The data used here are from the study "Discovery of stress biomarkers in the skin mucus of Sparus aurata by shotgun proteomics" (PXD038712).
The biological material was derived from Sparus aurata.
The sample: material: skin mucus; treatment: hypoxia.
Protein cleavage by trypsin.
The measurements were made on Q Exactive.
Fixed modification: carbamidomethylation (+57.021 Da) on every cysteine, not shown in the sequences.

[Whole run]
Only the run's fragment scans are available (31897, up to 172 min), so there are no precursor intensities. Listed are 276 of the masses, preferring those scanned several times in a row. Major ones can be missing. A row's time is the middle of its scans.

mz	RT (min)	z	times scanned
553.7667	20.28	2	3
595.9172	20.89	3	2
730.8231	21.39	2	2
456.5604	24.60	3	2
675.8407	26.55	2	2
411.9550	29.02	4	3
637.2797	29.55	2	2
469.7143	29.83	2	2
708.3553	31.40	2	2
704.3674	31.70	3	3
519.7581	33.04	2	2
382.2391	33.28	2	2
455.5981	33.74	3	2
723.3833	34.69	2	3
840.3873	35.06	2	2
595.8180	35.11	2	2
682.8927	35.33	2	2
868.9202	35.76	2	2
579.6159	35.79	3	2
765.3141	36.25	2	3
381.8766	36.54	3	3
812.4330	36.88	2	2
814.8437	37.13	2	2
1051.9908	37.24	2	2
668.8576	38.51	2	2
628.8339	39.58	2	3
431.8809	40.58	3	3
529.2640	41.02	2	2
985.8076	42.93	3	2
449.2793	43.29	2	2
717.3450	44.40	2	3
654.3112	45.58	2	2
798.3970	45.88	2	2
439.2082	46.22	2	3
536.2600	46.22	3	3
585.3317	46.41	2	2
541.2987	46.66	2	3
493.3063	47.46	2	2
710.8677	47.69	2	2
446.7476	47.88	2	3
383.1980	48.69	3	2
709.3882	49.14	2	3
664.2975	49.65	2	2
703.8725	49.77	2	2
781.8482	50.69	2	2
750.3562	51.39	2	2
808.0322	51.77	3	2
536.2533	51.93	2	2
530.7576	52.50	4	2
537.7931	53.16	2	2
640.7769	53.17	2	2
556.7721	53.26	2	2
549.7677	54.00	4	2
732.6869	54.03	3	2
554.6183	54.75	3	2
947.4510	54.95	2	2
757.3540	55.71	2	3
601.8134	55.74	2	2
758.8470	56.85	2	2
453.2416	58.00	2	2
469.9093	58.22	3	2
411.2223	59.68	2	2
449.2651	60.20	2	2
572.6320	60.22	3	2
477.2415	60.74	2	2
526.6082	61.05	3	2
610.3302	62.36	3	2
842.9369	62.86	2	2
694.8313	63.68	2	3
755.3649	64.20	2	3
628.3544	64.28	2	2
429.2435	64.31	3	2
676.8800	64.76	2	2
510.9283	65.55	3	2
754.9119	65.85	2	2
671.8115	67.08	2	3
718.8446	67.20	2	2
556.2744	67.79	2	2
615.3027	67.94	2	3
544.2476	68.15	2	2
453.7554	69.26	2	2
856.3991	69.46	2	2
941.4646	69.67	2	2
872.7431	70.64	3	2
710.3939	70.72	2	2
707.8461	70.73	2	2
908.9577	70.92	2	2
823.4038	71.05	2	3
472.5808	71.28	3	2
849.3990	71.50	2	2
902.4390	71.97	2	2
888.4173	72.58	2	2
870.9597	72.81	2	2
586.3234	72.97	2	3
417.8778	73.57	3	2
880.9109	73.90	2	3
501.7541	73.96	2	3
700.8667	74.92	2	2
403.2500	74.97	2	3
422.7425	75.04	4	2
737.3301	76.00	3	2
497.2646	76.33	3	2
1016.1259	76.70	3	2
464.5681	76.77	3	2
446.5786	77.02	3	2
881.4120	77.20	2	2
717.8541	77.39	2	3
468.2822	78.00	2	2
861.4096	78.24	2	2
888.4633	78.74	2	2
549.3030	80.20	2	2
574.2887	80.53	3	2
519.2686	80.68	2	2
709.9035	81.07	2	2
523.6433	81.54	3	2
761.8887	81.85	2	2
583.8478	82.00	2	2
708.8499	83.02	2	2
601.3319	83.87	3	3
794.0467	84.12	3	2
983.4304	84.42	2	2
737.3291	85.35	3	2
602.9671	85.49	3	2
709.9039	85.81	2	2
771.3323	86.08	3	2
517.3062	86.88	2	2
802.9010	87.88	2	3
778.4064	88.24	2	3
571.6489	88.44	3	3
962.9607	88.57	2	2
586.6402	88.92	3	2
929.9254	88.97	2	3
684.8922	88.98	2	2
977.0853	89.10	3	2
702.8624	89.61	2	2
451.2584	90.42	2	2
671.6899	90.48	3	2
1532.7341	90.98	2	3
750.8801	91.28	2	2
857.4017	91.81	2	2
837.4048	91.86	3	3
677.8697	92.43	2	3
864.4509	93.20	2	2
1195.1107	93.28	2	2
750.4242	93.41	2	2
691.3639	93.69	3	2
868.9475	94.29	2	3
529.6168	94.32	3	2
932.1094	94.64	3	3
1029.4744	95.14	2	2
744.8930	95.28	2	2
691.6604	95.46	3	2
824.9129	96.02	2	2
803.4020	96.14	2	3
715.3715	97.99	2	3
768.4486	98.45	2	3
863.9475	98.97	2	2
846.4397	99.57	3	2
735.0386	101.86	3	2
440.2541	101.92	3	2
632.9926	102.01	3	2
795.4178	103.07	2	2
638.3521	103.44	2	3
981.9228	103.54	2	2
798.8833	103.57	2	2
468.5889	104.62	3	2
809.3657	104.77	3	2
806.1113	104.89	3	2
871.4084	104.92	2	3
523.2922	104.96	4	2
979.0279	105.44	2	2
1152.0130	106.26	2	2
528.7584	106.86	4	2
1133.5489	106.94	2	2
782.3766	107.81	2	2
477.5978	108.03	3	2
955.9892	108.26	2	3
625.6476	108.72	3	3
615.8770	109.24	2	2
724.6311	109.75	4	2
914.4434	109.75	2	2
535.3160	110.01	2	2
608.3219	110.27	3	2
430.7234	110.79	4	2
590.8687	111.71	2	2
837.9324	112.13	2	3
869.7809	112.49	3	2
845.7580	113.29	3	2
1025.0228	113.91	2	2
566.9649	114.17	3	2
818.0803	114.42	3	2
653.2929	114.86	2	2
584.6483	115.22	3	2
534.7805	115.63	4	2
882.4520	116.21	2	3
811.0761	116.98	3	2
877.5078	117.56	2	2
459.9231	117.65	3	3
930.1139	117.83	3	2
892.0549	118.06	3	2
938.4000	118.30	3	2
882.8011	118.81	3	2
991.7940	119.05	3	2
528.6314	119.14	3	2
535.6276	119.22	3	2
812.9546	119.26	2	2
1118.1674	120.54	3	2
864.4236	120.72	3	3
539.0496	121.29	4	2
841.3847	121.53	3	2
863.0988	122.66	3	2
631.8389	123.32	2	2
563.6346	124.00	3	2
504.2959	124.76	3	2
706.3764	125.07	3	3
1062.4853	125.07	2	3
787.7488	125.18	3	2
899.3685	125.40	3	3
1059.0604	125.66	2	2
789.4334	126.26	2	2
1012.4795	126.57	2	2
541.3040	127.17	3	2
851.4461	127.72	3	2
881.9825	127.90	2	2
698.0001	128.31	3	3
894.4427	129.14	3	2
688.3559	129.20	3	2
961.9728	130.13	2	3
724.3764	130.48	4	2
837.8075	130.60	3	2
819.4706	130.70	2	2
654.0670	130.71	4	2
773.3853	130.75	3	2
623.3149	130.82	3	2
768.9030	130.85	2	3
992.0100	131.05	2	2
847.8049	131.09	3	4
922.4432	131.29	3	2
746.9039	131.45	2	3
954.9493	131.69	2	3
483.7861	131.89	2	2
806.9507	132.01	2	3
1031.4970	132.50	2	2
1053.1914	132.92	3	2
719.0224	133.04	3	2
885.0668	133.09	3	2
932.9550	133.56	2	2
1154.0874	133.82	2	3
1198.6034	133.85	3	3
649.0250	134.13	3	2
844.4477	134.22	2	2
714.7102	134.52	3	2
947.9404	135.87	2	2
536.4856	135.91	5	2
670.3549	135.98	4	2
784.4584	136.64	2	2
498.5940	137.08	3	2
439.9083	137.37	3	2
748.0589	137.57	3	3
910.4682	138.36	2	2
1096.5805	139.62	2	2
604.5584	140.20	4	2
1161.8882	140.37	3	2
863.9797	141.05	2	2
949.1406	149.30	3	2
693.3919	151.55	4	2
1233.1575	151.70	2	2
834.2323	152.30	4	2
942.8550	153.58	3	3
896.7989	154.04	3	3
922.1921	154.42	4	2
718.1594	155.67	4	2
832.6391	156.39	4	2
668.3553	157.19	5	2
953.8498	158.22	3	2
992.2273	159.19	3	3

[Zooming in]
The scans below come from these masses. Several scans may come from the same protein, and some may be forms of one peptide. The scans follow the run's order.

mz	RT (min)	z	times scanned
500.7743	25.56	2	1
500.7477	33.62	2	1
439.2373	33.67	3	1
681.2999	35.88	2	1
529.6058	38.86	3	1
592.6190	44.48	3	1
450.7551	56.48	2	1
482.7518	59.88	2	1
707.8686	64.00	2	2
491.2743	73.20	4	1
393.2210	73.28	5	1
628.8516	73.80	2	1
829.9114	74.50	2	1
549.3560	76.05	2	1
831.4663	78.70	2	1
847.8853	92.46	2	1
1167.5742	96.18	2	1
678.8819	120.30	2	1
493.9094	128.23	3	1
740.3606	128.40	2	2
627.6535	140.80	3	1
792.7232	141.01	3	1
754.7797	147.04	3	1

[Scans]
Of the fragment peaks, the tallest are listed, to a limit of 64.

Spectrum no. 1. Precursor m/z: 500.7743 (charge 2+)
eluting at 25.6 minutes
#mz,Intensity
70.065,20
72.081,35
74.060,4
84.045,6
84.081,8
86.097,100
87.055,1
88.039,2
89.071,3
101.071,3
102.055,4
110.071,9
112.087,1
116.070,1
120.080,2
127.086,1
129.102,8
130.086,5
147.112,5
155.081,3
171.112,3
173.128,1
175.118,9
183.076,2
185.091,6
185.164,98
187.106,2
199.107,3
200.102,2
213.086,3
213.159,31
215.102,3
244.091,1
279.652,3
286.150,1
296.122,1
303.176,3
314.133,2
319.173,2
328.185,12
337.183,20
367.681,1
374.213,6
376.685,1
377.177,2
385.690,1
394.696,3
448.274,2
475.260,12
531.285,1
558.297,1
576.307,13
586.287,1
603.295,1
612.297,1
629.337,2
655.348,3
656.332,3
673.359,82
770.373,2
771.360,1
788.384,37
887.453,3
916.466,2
First choice: LVDPTTAQR (very strong, 99%)
From: Envoplakin a (evpla, A0A671YGU6)
Explained peaks:
- P immonium, 70.065
- V immonium, 72.081
- T immonium, 74.060
- Q-NH3 immonium, 84.045
- L/I immonium, 86.097
- D immonium, 88.039
- Q immonium, 101.071
- R-NH3 immonium, 112.087
- int PT-CO, 171.112
- y1, 175.118
- int DP-CO, 185.091
- a2, 185.164
- int VD-CO, 187.106
- int PT, 199.107
- int AQ, 200.102
- int DP, 213.086
- b2, 213.159
- int VD, 215.102
- y5-H2O++, 279.652
- y2-NH3, 286.150
- int DPT-H2O, 296.122
- y2, 303.176
- int DPT, 314.133
- b3, 328.185
- y6++, 337.183
- y3, 374.213
- y7-H2O++, 385.690
- y7++, 394.696
- y4, 475.260
- y5-H2O, 558.297
- y5, 576.307
- y6-H2O, 655.348
- y6-NH3, 656.332
- y6, 673.359
- y7-H2O, 770.373
- y7-NH3, 771.360
- y7, 788.384
- y8, 887.453

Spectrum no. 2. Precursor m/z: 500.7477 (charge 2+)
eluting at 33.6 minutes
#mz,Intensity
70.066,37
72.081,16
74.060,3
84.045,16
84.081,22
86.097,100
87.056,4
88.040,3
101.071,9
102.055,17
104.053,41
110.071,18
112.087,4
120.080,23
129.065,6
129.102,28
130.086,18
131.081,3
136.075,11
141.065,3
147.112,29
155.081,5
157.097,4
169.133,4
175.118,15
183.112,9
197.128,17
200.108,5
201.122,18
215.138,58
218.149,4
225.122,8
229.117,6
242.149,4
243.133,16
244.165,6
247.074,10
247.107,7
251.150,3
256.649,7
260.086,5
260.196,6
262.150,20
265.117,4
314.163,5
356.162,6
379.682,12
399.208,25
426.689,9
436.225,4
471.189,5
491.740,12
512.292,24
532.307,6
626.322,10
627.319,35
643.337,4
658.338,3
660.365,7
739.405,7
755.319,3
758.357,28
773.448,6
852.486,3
First choice: ELMDLHSR (very strong, 99%)
From: Envoplakin a (evpla, A0A671YGU6)
Explained peaks:
- E-H2O immonium, 84.045
- L/I immonium, 86.097
- D immonium, 88.040
- a1, 102.055
- M immonium, 104.053
- H immonium, 110.071
- R-NH3 immonium, 112.087
- y1, 175.118
- int DL-CO, 201.122
- a2, 215.138
- b2-H2O, 225.122
- int DL, 229.117
- b2, 243.133
- int MD, 247.074
- int LH, 251.150
- y4++, 256.649
- y2, 262.150
- y5++, 314.163
- b3-H2O, 356.162
- y6++, 379.682
- y3, 399.208
- y7++, 436.225
- b4-H2O, 471.189
- p-H2O++, 491.740
- y4, 512.292
- y5, 627.319
- y6, 758.357

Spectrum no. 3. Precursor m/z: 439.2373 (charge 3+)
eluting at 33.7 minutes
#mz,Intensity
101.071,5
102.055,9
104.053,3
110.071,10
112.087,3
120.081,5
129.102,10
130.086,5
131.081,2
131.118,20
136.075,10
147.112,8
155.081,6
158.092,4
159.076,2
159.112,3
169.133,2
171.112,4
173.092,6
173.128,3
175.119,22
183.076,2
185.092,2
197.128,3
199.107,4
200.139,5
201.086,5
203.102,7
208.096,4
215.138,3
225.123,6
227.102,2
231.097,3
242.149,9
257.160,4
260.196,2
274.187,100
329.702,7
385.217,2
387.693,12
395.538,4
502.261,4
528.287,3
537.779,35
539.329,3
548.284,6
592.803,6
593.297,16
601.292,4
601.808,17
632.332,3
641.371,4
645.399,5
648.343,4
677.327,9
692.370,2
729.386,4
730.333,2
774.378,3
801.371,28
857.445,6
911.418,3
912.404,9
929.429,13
First choice: IQAESELRDVR (very strong, 99%)
From: Envoplakin a (evpla, A0A671YGU6)
Explained peaks:
- Q immonium, 101.071
- E immonium, 102.055
- R-NH3 immonium, 112.087
- y1-NH3, 158.092
- int AE-CO, 173.092
- y1, 175.119
- int AE-H2O, 183.076
- int AE, 201.086
- b2-NH3, 225.123
- b2, 242.149
- y2-NH3, 257.160
- y2, 274.187
- y5++, 329.702
- y6-H2O++, 385.217
- y8++, 502.261
- y4-NH3, 528.287
- y9++, 537.779
- y10-H2O++, 592.803
- y10-NH3++, 593.297
- y10++, 601.808
- y5-NH3, 641.371
- y7-NH3, 857.445

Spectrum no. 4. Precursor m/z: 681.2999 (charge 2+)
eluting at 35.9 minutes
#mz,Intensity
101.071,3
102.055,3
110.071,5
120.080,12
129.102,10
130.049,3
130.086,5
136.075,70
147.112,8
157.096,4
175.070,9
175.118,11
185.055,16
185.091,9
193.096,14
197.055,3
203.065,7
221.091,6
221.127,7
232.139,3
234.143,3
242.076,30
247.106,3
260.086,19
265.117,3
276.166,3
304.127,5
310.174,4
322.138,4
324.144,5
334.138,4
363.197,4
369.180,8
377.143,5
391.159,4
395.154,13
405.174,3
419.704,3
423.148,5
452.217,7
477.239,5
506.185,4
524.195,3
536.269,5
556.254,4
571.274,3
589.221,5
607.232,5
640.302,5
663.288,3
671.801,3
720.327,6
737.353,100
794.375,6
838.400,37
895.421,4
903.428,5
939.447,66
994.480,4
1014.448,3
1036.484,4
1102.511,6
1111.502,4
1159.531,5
First choice: DSGYTTPYNSTR (very strong, 99%)
From: Envoplakin a (evpla, A0A671YGU6)
Explained peaks:
- Y immonium, 136.075
- a2, 175.070
- y1, 175.118
- b2-H2O, 185.055
- int GY-CO, 193.096
- b2, 203.065
- int GY, 221.091
- b3-H2O, 242.076
- int YT-H2O, 247.106
- b3, 260.086
- int YT, 265.117
- y2, 276.166
- int GYT-H2O, 304.127
- int GYT, 322.138
- y3, 363.197
- y6++, 369.180
- a4, 395.154
- y7++, 419.704
- b4, 423.148
- y4, 477.239
- b5-H2O, 506.185
- b5, 524.195
- b6-H2O, 607.232
- y5, 640.302
- y6-NH3, 720.327
- y6, 737.353
- y7, 838.400
- y8, 939.447
- y9, 1102.511
- y10, 1159.531

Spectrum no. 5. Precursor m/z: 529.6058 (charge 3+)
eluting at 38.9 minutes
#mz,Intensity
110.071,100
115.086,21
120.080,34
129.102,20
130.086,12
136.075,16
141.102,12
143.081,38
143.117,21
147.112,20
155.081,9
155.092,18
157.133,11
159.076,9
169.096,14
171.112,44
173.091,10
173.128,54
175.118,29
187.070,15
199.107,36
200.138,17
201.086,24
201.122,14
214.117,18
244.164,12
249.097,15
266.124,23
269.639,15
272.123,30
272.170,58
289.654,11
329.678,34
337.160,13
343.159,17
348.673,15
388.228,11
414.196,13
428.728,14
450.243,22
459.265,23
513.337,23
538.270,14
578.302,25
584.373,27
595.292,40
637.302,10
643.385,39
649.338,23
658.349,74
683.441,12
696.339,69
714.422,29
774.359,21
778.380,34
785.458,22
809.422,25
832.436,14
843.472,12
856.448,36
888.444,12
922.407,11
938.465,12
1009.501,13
First choice: HQALQAEITGHEPR (very strong, 99%)
From: Spectrin alpha chain, non-erythrocytic 1 (SPTAN1, A0A671Y1M2)
Explained peaks:
- H immonium, 110.071
- y1, 175.118
- b2-NH3, 249.097
- b2, 266.124
- y4++, 269.639
- y2, 272.170
- b5++, 289.654
- b3, 337.160
- y6++, 348.673
- b4, 450.243
- y4, 538.270
- b5, 578.302
- y5, 595.292
- b6, 649.338
- y6, 696.339
- b7, 778.380
- y7, 809.422
- y8, 938.465
- y9, 1009.501

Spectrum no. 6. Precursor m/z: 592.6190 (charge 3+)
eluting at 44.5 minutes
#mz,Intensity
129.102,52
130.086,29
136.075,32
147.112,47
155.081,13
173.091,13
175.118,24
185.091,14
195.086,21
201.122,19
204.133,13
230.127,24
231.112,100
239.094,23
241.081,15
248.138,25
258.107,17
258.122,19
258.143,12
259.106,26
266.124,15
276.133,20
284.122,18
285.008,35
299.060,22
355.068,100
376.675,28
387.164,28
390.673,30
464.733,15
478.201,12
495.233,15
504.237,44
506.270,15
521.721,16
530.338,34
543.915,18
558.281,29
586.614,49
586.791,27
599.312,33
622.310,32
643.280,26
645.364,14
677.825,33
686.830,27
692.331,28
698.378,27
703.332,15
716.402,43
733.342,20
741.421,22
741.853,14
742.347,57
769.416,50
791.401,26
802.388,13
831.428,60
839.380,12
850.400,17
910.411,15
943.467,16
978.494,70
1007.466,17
First choice: QFQEAGHFDADNIRK (very strong, 99%)
From: Spectrin alpha chain, non-erythrocytic 1 (SPTAN1, A0A671Y1M2)
Explained peaks:
- y1-H2O, 129.102
- y1-NH3, 130.086
- y1, 147.112
- int GH, 195.086
- a2, 248.138
- int QE, 258.107
- b2-H2O, 258.122
- b2-NH3, 259.106
- int AGH, 266.124
- b2, 276.133
- b3-NH3, 387.164
- b7-H2O++, 390.673
- b9-H2O++, 521.721
- y4, 530.338
- y9++, 558.281
- p-H2O+++, 586.614
- y10++, 586.791
- y11++, 622.310
- b6-H2O, 643.280
- y5, 645.364
- y12-H2O++, 677.825
- y12++, 686.830
- y6, 716.402
- y13-H2O++, 741.853
- y13-NH3++, 742.347
- y7, 831.428
- y8, 978.494

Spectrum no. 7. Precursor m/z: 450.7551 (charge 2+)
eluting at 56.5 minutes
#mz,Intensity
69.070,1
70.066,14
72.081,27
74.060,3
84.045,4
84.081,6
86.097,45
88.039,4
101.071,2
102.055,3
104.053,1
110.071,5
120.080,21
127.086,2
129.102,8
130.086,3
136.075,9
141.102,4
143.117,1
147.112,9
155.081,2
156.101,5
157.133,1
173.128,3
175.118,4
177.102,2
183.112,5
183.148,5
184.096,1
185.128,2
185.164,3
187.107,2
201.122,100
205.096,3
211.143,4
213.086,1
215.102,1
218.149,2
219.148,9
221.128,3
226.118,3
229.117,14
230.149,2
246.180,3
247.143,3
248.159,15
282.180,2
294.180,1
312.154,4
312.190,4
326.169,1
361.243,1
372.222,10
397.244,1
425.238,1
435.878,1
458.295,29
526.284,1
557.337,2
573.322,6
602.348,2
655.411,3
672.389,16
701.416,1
First choice: DIVDPITK (very strong, 99%)
From: Envoplakin a (evpla, A0A671YGU6)
Explained peaks:
- P immonium, 70.066
- V immonium, 72.081
- T immonium, 74.060
- K-NH3 immonium, 84.081
- L/I immonium, 86.097
- a1, 88.039
- y1-H2O, 129.102
- y1-NH3, 130.086
- y1, 147.112
- int PI-CO, 183.148
- int VD-CO, 187.107
- a2, 201.122
- int PI, 211.143
- int DP, 213.086
- int VD, 215.102
- b2, 229.117
- y2-H2O, 230.149
- y2, 248.159
- int PIT-H2O, 294.180
- int VDP, 312.154
- int PIT, 312.190
- int DPI, 326.169
- y3, 361.243
- int IVDP, 425.238
- y4, 458.295
- y5, 573.322
- y6, 672.389

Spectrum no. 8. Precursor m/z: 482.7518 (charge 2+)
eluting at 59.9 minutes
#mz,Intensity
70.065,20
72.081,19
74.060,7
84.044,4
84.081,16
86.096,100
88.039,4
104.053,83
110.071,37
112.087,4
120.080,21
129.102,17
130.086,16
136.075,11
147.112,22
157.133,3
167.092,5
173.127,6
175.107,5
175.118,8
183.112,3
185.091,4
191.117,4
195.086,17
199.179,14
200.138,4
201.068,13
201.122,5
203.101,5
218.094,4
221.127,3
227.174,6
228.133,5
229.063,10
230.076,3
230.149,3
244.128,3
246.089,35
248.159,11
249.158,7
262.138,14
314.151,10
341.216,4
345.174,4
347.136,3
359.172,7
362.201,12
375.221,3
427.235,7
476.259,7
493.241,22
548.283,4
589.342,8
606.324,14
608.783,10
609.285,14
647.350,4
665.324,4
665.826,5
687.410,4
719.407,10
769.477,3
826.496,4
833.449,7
First choice: MNLLMNTK (very strong, 99%)
From: Envoplakin a (evpla, A0A671YGU6)
Explained peaks:
- T immonium, 74.060
- K-NH3 immonium, 84.081
- L/I immonium, 86.096
- M immonium, 104.053
- y1-H2O, 129.102
- y1-NH3, 130.086
- y1, 147.112
- int LL-CO, 199.179
- int NL-CO, 200.138
- a2, 218.094
- int LL, 227.174
- int NL, 228.133
- b2-NH3, 229.063
- y2-H2O, 230.149
- b2, 246.089
- y2, 248.159
- int NLL, 341.216
- y3-NH3, 345.174
- int MNT, 347.136
- b3, 359.172
- y3, 362.201
- y4, 493.241
- y5, 606.324
- y6, 719.407
- y7, 833.449
Likely interfering peptide: HGPLALIDK, 2+, precursor 482.28. Ions: b2 195.086, y2 262.138, y3 375.221, b5 476.259, b6 589.342, y7 769.477, y8 826.496

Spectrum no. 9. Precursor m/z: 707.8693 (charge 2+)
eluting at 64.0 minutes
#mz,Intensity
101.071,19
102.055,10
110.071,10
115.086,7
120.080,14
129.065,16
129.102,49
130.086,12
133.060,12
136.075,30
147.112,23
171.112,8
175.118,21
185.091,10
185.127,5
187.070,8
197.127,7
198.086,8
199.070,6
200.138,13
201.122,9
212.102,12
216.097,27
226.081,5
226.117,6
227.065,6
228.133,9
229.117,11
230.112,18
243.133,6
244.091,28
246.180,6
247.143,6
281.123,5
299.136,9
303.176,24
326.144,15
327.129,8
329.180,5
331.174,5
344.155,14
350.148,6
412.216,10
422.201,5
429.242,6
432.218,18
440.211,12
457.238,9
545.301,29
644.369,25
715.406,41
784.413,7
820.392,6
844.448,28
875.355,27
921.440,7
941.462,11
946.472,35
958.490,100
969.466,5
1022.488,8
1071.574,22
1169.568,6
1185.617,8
First choice: GATNINEAVLEGAR (very strong, 99%)
From: Inter-alpha-trypsin inhibitor heavy chain 3b, tandem duplicate 2 (itih3b.2, A0A671YDN4)
Explained peaks:
- a2, 101.071
- E immonium, 102.055
- b2, 129.065
- int AV, 171.112
- y1, 175.118
- int EG, 187.070
- int TN-H2O, 198.086
- int NI-CO, 200.138
- b3-H2O, 212.102
- int TN, 216.097
- int NE-H2O, 226.081
- int NI, 228.133
- b3, 230.112
- int LE, 243.133
- int NE, 244.091
- y3, 303.176
- b4-H2O, 326.144
- b4-NH3, 327.129
- int TNI, 329.180
- b4, 344.155
- a5, 429.242
- y4, 432.218
- b5-NH3, 440.211
- b5, 457.238
- y5, 545.301
- y6, 644.369
- y7, 715.406
- y8, 844.448
- y9-NH3, 941.462
- y9, 958.490
- y10, 1071.574
- b12, 1169.568
- y11, 1185.617

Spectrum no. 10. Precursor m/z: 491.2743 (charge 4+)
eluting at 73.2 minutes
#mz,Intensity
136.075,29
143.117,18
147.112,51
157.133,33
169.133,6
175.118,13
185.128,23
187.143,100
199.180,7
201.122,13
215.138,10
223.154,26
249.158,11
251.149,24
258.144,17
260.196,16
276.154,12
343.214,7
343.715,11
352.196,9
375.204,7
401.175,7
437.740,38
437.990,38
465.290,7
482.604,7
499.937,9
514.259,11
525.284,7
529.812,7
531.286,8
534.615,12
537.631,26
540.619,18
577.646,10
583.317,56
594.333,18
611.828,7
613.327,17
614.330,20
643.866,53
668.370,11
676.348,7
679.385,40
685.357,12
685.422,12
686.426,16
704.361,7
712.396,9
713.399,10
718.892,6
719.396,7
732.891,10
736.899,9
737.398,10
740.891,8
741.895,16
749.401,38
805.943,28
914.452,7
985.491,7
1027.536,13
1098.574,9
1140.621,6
First choice: TIHLSSIRPPRIEGEEK (strong, 90%)
From: Staphylococcal nuclease domain-containing protein (SND1, A0A671Z3A8)
Explained peaks:
- y1, 147.112
- a2, 187.143
- b2, 215.138
- y2-H2O, 258.144
- y2, 276.154
- b3, 352.196
- y15++++, 437.740
- y15++++ 13C, 437.990
- y13+++, 499.937
- y14+++, 537.631
- y15+++, 583.317
- y13-NH3++, 740.891
- y13++, 749.401
- y14++, 805.943

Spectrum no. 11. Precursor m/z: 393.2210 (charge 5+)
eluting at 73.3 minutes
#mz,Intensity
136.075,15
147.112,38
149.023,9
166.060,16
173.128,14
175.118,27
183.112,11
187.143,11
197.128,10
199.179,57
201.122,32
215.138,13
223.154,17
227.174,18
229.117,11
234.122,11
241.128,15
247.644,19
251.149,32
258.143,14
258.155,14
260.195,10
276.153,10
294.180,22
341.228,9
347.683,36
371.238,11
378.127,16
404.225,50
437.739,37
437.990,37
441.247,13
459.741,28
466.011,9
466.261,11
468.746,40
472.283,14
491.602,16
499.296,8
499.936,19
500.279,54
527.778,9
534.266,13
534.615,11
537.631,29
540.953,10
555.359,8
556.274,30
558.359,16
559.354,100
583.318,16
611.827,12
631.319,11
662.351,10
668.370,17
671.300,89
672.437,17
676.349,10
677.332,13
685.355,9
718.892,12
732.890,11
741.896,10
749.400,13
Same neutral mass as scan 10, in a different charge state and at about the same time. The peaks in common include that scan's b2, y1, y2, y13++, y13+++, y14+++ and y15+++.
First choice: TIHLSSIRPPRIEGEEK (strong, 90%)
From: Staphylococcal nuclease domain-containing protein (SND1, A0A671Z3A8)
Explained peaks:
- y1, 147.112
- a2, 187.143
- b2-H2O, 197.128
- b2, 215.138
- y2-H2O, 258.143
- y2, 276.153
- y10+++, 404.225
- y13+++, 499.936
- y9++, 527.778
- y14+++, 537.631
- y15+++, 583.318
- y13++, 749.400

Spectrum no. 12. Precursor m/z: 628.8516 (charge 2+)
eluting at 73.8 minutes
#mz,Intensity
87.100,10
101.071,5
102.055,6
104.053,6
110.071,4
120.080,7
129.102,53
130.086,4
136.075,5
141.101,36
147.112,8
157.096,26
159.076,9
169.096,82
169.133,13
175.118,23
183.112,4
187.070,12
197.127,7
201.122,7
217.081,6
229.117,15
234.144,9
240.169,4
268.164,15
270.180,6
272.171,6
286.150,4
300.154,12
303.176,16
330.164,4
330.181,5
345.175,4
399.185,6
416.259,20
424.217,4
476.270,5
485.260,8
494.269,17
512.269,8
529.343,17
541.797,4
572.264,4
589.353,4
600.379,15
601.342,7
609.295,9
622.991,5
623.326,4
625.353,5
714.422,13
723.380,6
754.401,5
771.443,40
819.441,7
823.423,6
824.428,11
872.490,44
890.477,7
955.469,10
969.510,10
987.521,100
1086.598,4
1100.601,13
First choice: GVIDTGNALIQR (very strong, 99%)
From: Spectrin alpha chain, non-erythrocytic 1 (SPTAN1, A0A671Y1M2)
Explained peaks:
- Q immonium, 101.071
- a2, 129.102
- b2, 157.096
- int TG, 159.076
- y1, 175.118
- int ID-CO, 201.122
- int DT, 217.081
- int ID, 229.117
- b3, 270.180
- y2-NH3, 286.150
- y2, 303.176
- int IDT, 330.164
- y3, 416.259
- y9-H2O++, 485.260
- y4, 529.343
- y10-H2O++, 541.797
- y5, 600.379
- y6, 714.422
- y7, 771.443
- b9-H2O, 823.423
- y8, 872.490
- y9-H2O, 969.510
- y9, 987.521
- y10, 1100.601

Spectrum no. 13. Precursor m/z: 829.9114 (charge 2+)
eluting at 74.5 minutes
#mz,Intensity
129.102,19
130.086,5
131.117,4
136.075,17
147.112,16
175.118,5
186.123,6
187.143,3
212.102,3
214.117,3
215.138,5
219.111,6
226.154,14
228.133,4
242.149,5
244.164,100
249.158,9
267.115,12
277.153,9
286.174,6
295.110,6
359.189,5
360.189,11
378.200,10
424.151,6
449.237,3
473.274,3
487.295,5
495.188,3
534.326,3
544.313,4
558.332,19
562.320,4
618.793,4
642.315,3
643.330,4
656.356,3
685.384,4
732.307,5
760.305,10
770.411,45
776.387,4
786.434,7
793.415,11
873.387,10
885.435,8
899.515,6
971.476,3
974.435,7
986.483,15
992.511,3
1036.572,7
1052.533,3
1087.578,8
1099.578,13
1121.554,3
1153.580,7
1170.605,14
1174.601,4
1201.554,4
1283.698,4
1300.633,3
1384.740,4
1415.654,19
First choice: YMEAQHLTGGLVDPK (very strong, 99%)
From: Envoplakin a (evpla, A0A671YGU6)
Explained peaks:
- y1-H2O, 129.102
- y1-NH3, 130.086
- Y immonium, 136.075
- y1, 147.112
- int LT-CO, 187.143
- int LT, 215.138
- y2-H2O, 226.154
- int GGL, 228.133
- y2, 244.164
- a2, 267.115
- b2, 295.110
- y3, 359.189
- b3, 424.151
- b4, 495.188
- y7, 685.384
- a6, 732.307
- b6, 760.305
- y8, 786.434
- b7, 873.387
- y9, 899.515
- b8, 974.435
- y10, 1036.572
- b11, 1201.554
- b12, 1300.633
- b13, 1415.654

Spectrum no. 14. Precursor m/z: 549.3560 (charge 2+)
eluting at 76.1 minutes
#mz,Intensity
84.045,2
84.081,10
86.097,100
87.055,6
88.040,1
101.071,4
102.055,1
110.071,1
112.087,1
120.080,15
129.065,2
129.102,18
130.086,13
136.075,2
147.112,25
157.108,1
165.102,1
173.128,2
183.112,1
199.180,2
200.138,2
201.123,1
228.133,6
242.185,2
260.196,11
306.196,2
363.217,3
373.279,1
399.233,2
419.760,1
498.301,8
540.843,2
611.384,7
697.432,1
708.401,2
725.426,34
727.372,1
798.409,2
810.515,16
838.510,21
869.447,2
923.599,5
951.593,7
First choice: RIEVINIIK (very strong, 99%)
From: Uncharacterized LOC115575854 (LOC115575854, A0A671XHW8)
Explained peaks:
- E-H2O immonium, 84.045
- K-NH3 immonium, 84.081
- L/I immonium, 86.097
- N immonium, 87.055
- E immonium, 102.055
- R-NH3 immonium, 112.087
- y1-H2O, 129.102
- y1-NH3, 130.086
- y1, 147.112
- int IN-CO, 200.138
- int IN, 228.133
- y2-H2O, 242.185
- y2, 260.196
- b5++, 306.196
- b6++, 363.217
- y3, 373.279
- b3, 399.233
- b7++, 419.760
- b4, 498.301
- p-NH3++, 540.843
- b5, 611.384
- a6, 697.432
- b6-NH3, 708.401
- b6, 725.426
- a7, 810.515
- b7, 838.510
- a8, 923.599
- b8, 951.593

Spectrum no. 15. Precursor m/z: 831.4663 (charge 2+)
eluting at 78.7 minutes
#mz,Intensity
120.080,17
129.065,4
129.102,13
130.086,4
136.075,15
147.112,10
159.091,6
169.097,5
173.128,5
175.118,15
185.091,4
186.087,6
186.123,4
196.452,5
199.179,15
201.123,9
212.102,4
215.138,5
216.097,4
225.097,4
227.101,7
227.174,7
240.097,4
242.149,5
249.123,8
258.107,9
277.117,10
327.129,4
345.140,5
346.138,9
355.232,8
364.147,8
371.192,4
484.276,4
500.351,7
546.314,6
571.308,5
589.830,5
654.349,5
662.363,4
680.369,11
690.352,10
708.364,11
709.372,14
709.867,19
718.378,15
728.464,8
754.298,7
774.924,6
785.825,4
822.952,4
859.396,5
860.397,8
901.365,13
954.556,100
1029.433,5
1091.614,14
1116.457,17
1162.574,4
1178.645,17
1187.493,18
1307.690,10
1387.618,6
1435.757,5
First choice: LIQESHPEVELIVR (very strong, 99%)
From: Spectrin alpha chain, non-erythrocytic 1 (SPTAN1, A0A671Y1M2)
Explained peaks:
- y1, 175.118
- a2, 199.179
- int SH, 225.097
- int PE, 227.101
- b2, 227.174
- int QE-H2O, 240.097
- int IQ, 242.149
- int QE, 258.107
- int QES-H2O, 327.129
- int QES, 345.140
- b3, 355.232
- int IQE, 371.192
- b4, 484.276
- y4, 500.351
- y9++, 546.314
- b5, 571.308
- y10++, 589.830
- y11++, 654.349
- a6, 680.369
- b6-H2O, 690.352
- b6, 708.364
- y12-H2O++, 709.372
- y12-NH3++, 709.867
- y12++, 718.378
- y6, 728.464
- y13++, 774.924
- p-NH3++, 822.952
- y8, 954.556
- y9, 1091.614
- b10, 1162.574
- y10, 1178.645
- y11, 1307.690
- y12, 1435.757
Likely interfering peptide: FESLASQFSDCSSAK, 2+, precursor 832.37. Ions: y1 147.112, b2 277.117, b3 364.147, y7 754.298, y8 901.365, y9 1029.433, y10 1116.457, y11 1187.493, y13 1387.618

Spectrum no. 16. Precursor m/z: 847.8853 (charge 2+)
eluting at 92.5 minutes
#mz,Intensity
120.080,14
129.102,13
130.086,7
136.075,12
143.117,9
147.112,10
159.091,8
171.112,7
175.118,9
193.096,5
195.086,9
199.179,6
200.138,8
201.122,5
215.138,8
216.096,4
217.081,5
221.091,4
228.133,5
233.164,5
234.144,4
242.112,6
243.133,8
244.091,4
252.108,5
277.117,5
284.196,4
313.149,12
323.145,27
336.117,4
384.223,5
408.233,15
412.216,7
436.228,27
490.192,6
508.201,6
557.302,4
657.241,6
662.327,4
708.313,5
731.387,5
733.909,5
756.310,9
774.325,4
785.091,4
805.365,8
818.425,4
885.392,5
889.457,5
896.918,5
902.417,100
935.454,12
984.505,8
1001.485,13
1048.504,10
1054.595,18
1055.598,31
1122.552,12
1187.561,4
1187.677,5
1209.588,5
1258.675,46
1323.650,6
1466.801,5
First choice: GYDTAWVPPNCGMVK (very strong, 99%)
From: Uncharacterized LOC115575854 (LOC115575854, A0A671XHW8)
Explained peaks:
- y1-H2O, 129.102
- y1-NH3, 130.086
- Y immonium, 136.075
- y1, 147.112
- W immonium, 159.091
- a2, 193.096
- b2, 221.091
- b3, 336.117
- b5-H2O, 490.192
- b5, 508.201
- int PPNCGM, 657.241
- y6, 708.313
- y7, 805.365
- y8-NH3, 885.392
- y8, 902.417
- y9, 1001.485
- y10, 1187.561
Likely interfering peptide: GLLESQGLSEHFNGKPAEEPENHASPLSEASK, 4+, precursor 848.16. Ions: b2 171.112, y2 234.144, b3 284.196, y7 731.387, y8 818.425, y9 889.457

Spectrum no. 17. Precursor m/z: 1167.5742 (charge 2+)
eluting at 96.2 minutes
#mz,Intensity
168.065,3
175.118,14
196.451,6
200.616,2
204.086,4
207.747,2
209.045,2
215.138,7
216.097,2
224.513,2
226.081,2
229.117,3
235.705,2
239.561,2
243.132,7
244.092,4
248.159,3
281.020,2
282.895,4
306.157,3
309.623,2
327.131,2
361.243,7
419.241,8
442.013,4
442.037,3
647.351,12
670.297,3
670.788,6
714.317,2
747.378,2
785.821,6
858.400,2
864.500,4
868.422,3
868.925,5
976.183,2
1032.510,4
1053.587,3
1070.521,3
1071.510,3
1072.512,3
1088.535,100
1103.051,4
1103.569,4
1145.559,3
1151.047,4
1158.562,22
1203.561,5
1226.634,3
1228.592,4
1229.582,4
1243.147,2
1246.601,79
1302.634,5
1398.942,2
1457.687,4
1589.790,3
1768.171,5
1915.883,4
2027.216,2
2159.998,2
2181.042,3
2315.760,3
First choice: EIINENYRVDPNTEVEIMR (very strong, 99%)
From: Envoplakin a (evpla, A0A671YGU6)
Explained peaks:
- y1, 175.118
- a2, 215.138
- int NT, 216.097
- int NE-H2O, 226.081
- int EV, 229.117
- b2, 243.132
- int NE, 244.092
- y2, 306.157
- int DPN, 327.131
- y3, 419.241
- y5, 647.351
- int PNTEVE, 670.297
- b7-H2O, 858.400
- y14++, 868.422
- y14++ 13C, 868.925
- b8, 1032.510
- y9-H2O, 1070.521
- y9-NH3, 1071.510
- y9-NH3 13C, 1072.512
- y9, 1088.535
- y18++, 1103.051
- p-H2O++, 1158.562
- y10, 1203.561
- b10-H2O, 1228.592
- b10-NH3, 1229.582
- b10, 1246.601
- y11, 1302.634
- b12, 1457.687
- b16, 1915.883
- b18, 2159.998

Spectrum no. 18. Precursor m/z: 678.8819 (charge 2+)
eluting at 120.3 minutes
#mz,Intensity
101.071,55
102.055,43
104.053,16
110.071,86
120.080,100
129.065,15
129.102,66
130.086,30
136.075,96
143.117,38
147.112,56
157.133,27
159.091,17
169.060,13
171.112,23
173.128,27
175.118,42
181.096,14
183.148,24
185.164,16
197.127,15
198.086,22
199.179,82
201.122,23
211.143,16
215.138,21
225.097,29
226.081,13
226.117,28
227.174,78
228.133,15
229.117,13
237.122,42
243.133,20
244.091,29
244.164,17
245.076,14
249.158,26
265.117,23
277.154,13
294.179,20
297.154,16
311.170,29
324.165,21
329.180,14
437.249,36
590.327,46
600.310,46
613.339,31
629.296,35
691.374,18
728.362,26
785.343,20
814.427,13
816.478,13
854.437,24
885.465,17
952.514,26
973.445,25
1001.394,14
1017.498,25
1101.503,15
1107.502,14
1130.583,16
First choice: LLLYYTPQAFK (very strong, 99%)
From: Neurobeachin-like protein 2 (NBEAL2, A0A671WLL9)
Explained peaks:
- Q immonium, 101.071
- F immonium, 120.080
- y1-H2O, 129.102
- y1-NH3, 130.086
- Y immonium, 136.075
- y1, 147.112
- a2, 199.179
- b2, 227.174
- y2-NH3, 277.154
- y2, 294.179
- int PQA, 297.154
- y5, 590.327
- y6, 691.374
- y7, 854.437
- y8, 1017.498
- y9, 1130.583

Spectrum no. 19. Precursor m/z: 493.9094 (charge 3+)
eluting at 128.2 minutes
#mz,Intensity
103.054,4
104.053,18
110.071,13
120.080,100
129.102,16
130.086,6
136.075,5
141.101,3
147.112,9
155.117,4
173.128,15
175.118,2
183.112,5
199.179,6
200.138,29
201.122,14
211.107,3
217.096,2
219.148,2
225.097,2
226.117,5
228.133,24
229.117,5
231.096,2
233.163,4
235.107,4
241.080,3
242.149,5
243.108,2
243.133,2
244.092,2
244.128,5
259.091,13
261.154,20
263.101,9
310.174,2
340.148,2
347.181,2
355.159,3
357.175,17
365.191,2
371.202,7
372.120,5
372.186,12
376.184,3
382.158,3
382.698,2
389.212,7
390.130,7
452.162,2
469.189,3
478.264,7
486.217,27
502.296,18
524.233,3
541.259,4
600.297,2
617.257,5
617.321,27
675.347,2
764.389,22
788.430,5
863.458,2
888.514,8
First choice: NIEEMVFDLQNK (very strong, 99%)
From: Envoplakin a (evpla, A0A671YGU6)
Explained peaks:
- M immonium, 104.053
- F immonium, 120.080
- y1-H2O, 129.102
- y1-NH3, 130.086
- y1, 147.112
- a2, 200.138
- int DL-CO, 201.122
- b2-NH3, 211.107
- b2, 228.133
- int DL, 229.117
- int EE-CO, 231.096
- int FD-CO, 235.107
- int EE-H2O, 241.080
- int LQ, 242.149
- int QN, 243.108
- int IE, 243.133
- y2-NH3, 244.128
- int EE, 259.091
- y2, 261.154
- int FD, 263.101
- b3-NH3, 340.148
- b3, 357.175
- y3-H2O, 371.202
- int EEM-H2O, 372.120
- y3-NH3, 372.186
- int FDL, 376.184
- y6++, 382.698
- y3, 389.212
- int EEM, 390.130
- b4-NH3, 469.189
- b4, 486.217
- y4, 502.296
- y5-NH3, 600.297
- b5, 617.257
- y5, 617.321
- y6, 764.389
- y7, 863.458

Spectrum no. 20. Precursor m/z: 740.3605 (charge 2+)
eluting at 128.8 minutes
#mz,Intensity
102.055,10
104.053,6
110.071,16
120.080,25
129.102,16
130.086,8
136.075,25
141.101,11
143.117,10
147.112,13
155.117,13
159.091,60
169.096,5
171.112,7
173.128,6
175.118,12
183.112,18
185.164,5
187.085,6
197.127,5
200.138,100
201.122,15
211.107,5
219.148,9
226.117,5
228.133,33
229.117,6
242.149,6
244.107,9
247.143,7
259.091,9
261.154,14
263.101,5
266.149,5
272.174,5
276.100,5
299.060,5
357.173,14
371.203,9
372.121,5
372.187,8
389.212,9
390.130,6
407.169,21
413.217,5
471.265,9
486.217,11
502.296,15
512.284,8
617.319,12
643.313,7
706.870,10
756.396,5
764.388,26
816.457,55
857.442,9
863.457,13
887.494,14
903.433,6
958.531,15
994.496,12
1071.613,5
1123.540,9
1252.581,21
The same neutral mass as scan 19, at another charge. The peaks in common include that scan's b4, y1, y2, y3, y4, y5, y6 and y7.
First choice: NIEEMVFDLQNK (very strong, 99%)
From: Envoplakin a (evpla, A0A671YGU6)
Explained peaks:
- E immonium, 102.055
- M immonium, 104.053
- F immonium, 120.080
- y1-H2O, 129.102
- y1-NH3, 130.086
- y1, 147.112
- a2, 200.138
- int DL-CO, 201.122
- b2-NH3, 211.107
- b2, 228.133
- int DL, 229.117
- int LQ, 242.149
- int EE, 259.091
- y2, 261.154
- int FD, 263.101
- b3, 357.173
- y3-H2O, 371.203
- int EEM-H2O, 372.121
- y3-NH3, 372.187
- y3, 389.212
- int EEM, 390.130
- b4, 486.217
- y4, 502.296
- y5, 617.319
- y6, 764.388
- y7, 863.457
- y8, 994.496
- y9, 1123.540
- y10, 1252.581
Likely interfering peptide: VFFDITIGDAPAGR, 2+, precursor 739.89. Ions: y1 175.118, b2 247.143, y5 471.265, y7 643.313, y8 756.396, y9 857.442

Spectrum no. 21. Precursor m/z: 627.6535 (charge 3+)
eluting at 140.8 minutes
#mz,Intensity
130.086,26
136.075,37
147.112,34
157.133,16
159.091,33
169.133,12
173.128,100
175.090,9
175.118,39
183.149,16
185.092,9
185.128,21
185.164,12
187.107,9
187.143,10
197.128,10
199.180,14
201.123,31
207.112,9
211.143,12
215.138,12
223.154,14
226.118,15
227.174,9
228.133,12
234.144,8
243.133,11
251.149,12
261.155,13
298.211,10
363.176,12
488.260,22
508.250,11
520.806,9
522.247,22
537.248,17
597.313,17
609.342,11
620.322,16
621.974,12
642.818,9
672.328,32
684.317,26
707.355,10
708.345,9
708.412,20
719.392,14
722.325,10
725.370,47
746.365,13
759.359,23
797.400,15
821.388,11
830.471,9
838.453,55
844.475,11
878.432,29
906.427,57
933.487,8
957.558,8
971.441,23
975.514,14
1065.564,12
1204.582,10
First choice: RSALEDSFHLQQFFR (very strong, 99%)
From: Spectrin alpha chain, non-erythrocytic 1 (SPTAN1, A0A671Y1M2)
Explained peaks:
- y1, 175.118
- y7++, 488.260
- b9++, 522.247
- y4, 597.313
- p-NH3+++, 621.974
- b11++, 642.818
- b6, 672.328
- y5-NH3, 708.345
- y5, 725.370
- b7, 759.359
- y6, 838.453
- a8, 878.432
- b8, 906.427
- y7, 975.514

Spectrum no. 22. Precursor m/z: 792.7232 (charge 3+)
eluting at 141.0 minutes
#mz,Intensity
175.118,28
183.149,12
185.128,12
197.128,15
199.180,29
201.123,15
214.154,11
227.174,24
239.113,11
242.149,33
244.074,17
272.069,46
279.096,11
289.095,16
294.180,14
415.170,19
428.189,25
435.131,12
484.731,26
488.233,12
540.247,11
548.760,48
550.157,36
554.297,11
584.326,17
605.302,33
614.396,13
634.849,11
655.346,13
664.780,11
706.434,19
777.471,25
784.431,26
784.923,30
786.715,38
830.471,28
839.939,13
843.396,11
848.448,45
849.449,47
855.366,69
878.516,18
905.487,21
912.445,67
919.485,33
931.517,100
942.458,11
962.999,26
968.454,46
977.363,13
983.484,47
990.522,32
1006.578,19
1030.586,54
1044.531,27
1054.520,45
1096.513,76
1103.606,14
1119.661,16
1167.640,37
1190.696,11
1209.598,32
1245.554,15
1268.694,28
First choice: QCYDLEGEITHVTSEVNILR (very strong, 99%)
From: Envoplakin a (evpla, A0A671YGU6)
Explained peaks:
- y1, 175.118
- b2-NH3, 272.069
- b2, 289.095
- b3-NH3, 435.131
- b4-NH3, 550.157
- y10++, 584.326
- y5, 614.396
- y11++, 634.849
- b11-H2O++, 664.780
- p-H2O+++, 786.715
- y7, 830.471
- y15-H2O++, 839.939
- y16++, 905.487
- y8, 931.517
- y17++, 962.999
- b8-H2O, 977.363
- y9, 1030.586
- y18++, 1044.531
- y10, 1167.640
- y11, 1268.694

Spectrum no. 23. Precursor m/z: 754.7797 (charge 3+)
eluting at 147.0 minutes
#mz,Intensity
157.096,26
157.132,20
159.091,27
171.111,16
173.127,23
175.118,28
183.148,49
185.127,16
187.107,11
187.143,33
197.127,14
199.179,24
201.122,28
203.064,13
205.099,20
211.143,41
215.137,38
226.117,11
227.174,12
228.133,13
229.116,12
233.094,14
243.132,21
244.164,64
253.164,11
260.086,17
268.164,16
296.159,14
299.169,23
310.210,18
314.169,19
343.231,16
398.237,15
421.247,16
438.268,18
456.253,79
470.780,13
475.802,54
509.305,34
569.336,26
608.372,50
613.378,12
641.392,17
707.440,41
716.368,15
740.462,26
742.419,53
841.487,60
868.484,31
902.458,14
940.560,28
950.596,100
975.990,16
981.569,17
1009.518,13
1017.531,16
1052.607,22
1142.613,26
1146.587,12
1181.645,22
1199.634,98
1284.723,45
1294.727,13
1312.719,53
First choice: LRPFVEVVSDGLPLVQAVVPK (very strong, 99%)
From: Neurobeachin-like protein 2 (NBEAL2, A0A671WLL9)
Explained peaks:
- int GL, 171.111
- b3-H2O++, 175.118
- int LP-CO, 183.148
- int VS, 187.107
- int VP, 197.127
- int VE-CO, 201.122
- int SD, 203.064
- int LP, 211.143
- int VQ, 228.133
- int VE, 229.116
- y2, 244.164
- b2-NH3, 253.164
- int SDG, 260.086
- int GLP, 268.164
- int VQA, 299.169
- int PLV, 310.210
- y3, 343.231
- int VQAV, 398.237
- b7++, 421.247
- int PLVQ, 438.268
- b8++, 470.780
- y9++, 475.802
- int PLVQA, 509.305
- int PLVQAV, 608.372
- b5, 613.378
- y6, 641.392
- y7, 740.462
- b6, 742.419
- b7, 841.487
- b8, 940.560
- y9, 950.596
- b10, 1142.613
- b11, 1199.634
- a12, 1284.723
- b12, 1312.719

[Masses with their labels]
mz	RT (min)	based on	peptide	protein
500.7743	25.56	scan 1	LVDPTTAQR	evpla
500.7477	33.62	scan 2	ELMDLHSR	evpla
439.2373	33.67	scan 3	IQAESELRDVR	evpla
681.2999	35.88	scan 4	DSGYTTPYNSTR	evpla
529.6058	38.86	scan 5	HQALQAEITGHEPR	SPTAN1
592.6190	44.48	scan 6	QFQEAGHFDADNIRK	SPTAN1
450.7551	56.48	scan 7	DIVDPITK	evpla
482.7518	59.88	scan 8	MNLLMNTK	evpla
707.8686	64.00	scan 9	GATNINEAVLEGAR	itih3b.2
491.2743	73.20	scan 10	TIHLSSIRPPRIEGEEK	SND1
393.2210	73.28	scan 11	TIHLSSIRPPRIEGEEK	SND1
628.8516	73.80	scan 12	GVIDTGNALIQR	SPTAN1
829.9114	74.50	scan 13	YMEAQHLTGGLVDPK	evpla
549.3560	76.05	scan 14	RIEVINIIK	Uncharacterized LOC115575854 (A0A671XHW8)
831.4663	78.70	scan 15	LIQESHPEVELIVR	SPTAN1
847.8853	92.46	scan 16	GYDTAWVPPNCGMVK	Uncharacterized LOC115575854 (A0A671XHW8)
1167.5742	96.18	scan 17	EIINENYRVDPNTEVEIMR	evpla
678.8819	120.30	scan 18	LLLYYTPQAFK	NBEAL2
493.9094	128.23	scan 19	NIEEMVFDLQNK	evpla
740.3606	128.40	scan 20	NIEEMVFDLQNK	evpla
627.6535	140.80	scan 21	RSALEDSFHLQQFFR	SPTAN1
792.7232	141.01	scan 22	QCYDLEGEITHVTSEVNILR	evpla
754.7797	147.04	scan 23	LRPFVEVVSDGLPLVQAVVPK	NBEAL2

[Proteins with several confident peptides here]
- Scans 1, 2, 3, 4, 7, 8, 13, 17, 19, 20 and 22: 10 peptides of Envoplakin a (evpla, A0A671YGU6). These scans cover residues 1145-1152, 1167-1185, 1196-1215, 1319-1330, 1406-1416, 1537-1544, 1808-1816, 1893-1907, 1940-1947 and 1976-1987 of its 1991 residues.
- Scans 5, 6, 12, 15 and 21: 5 peptides of Spectrin alpha chain, non-erythrocytic 1 (SPTAN1, A0A671Y1M2). These scans cover residues 215-228, 566-580, 743-757, 826-839 and 1596-1607 of its 2481 residues.
- Scans 14 and 16: 2 peptides of Uncharacterized LOC115575854 (LOC115575854, A0A671XHW8). These scans cover residues 144-158 and 171-179 of its 195 residues.
- Scans 18 and 23: 2 peptides of Neurobeachin-like protein 2 (NBEAL2, A0A671WLL9). These scans cover residues 873-883 and 2415-2435 of its 2798 residues.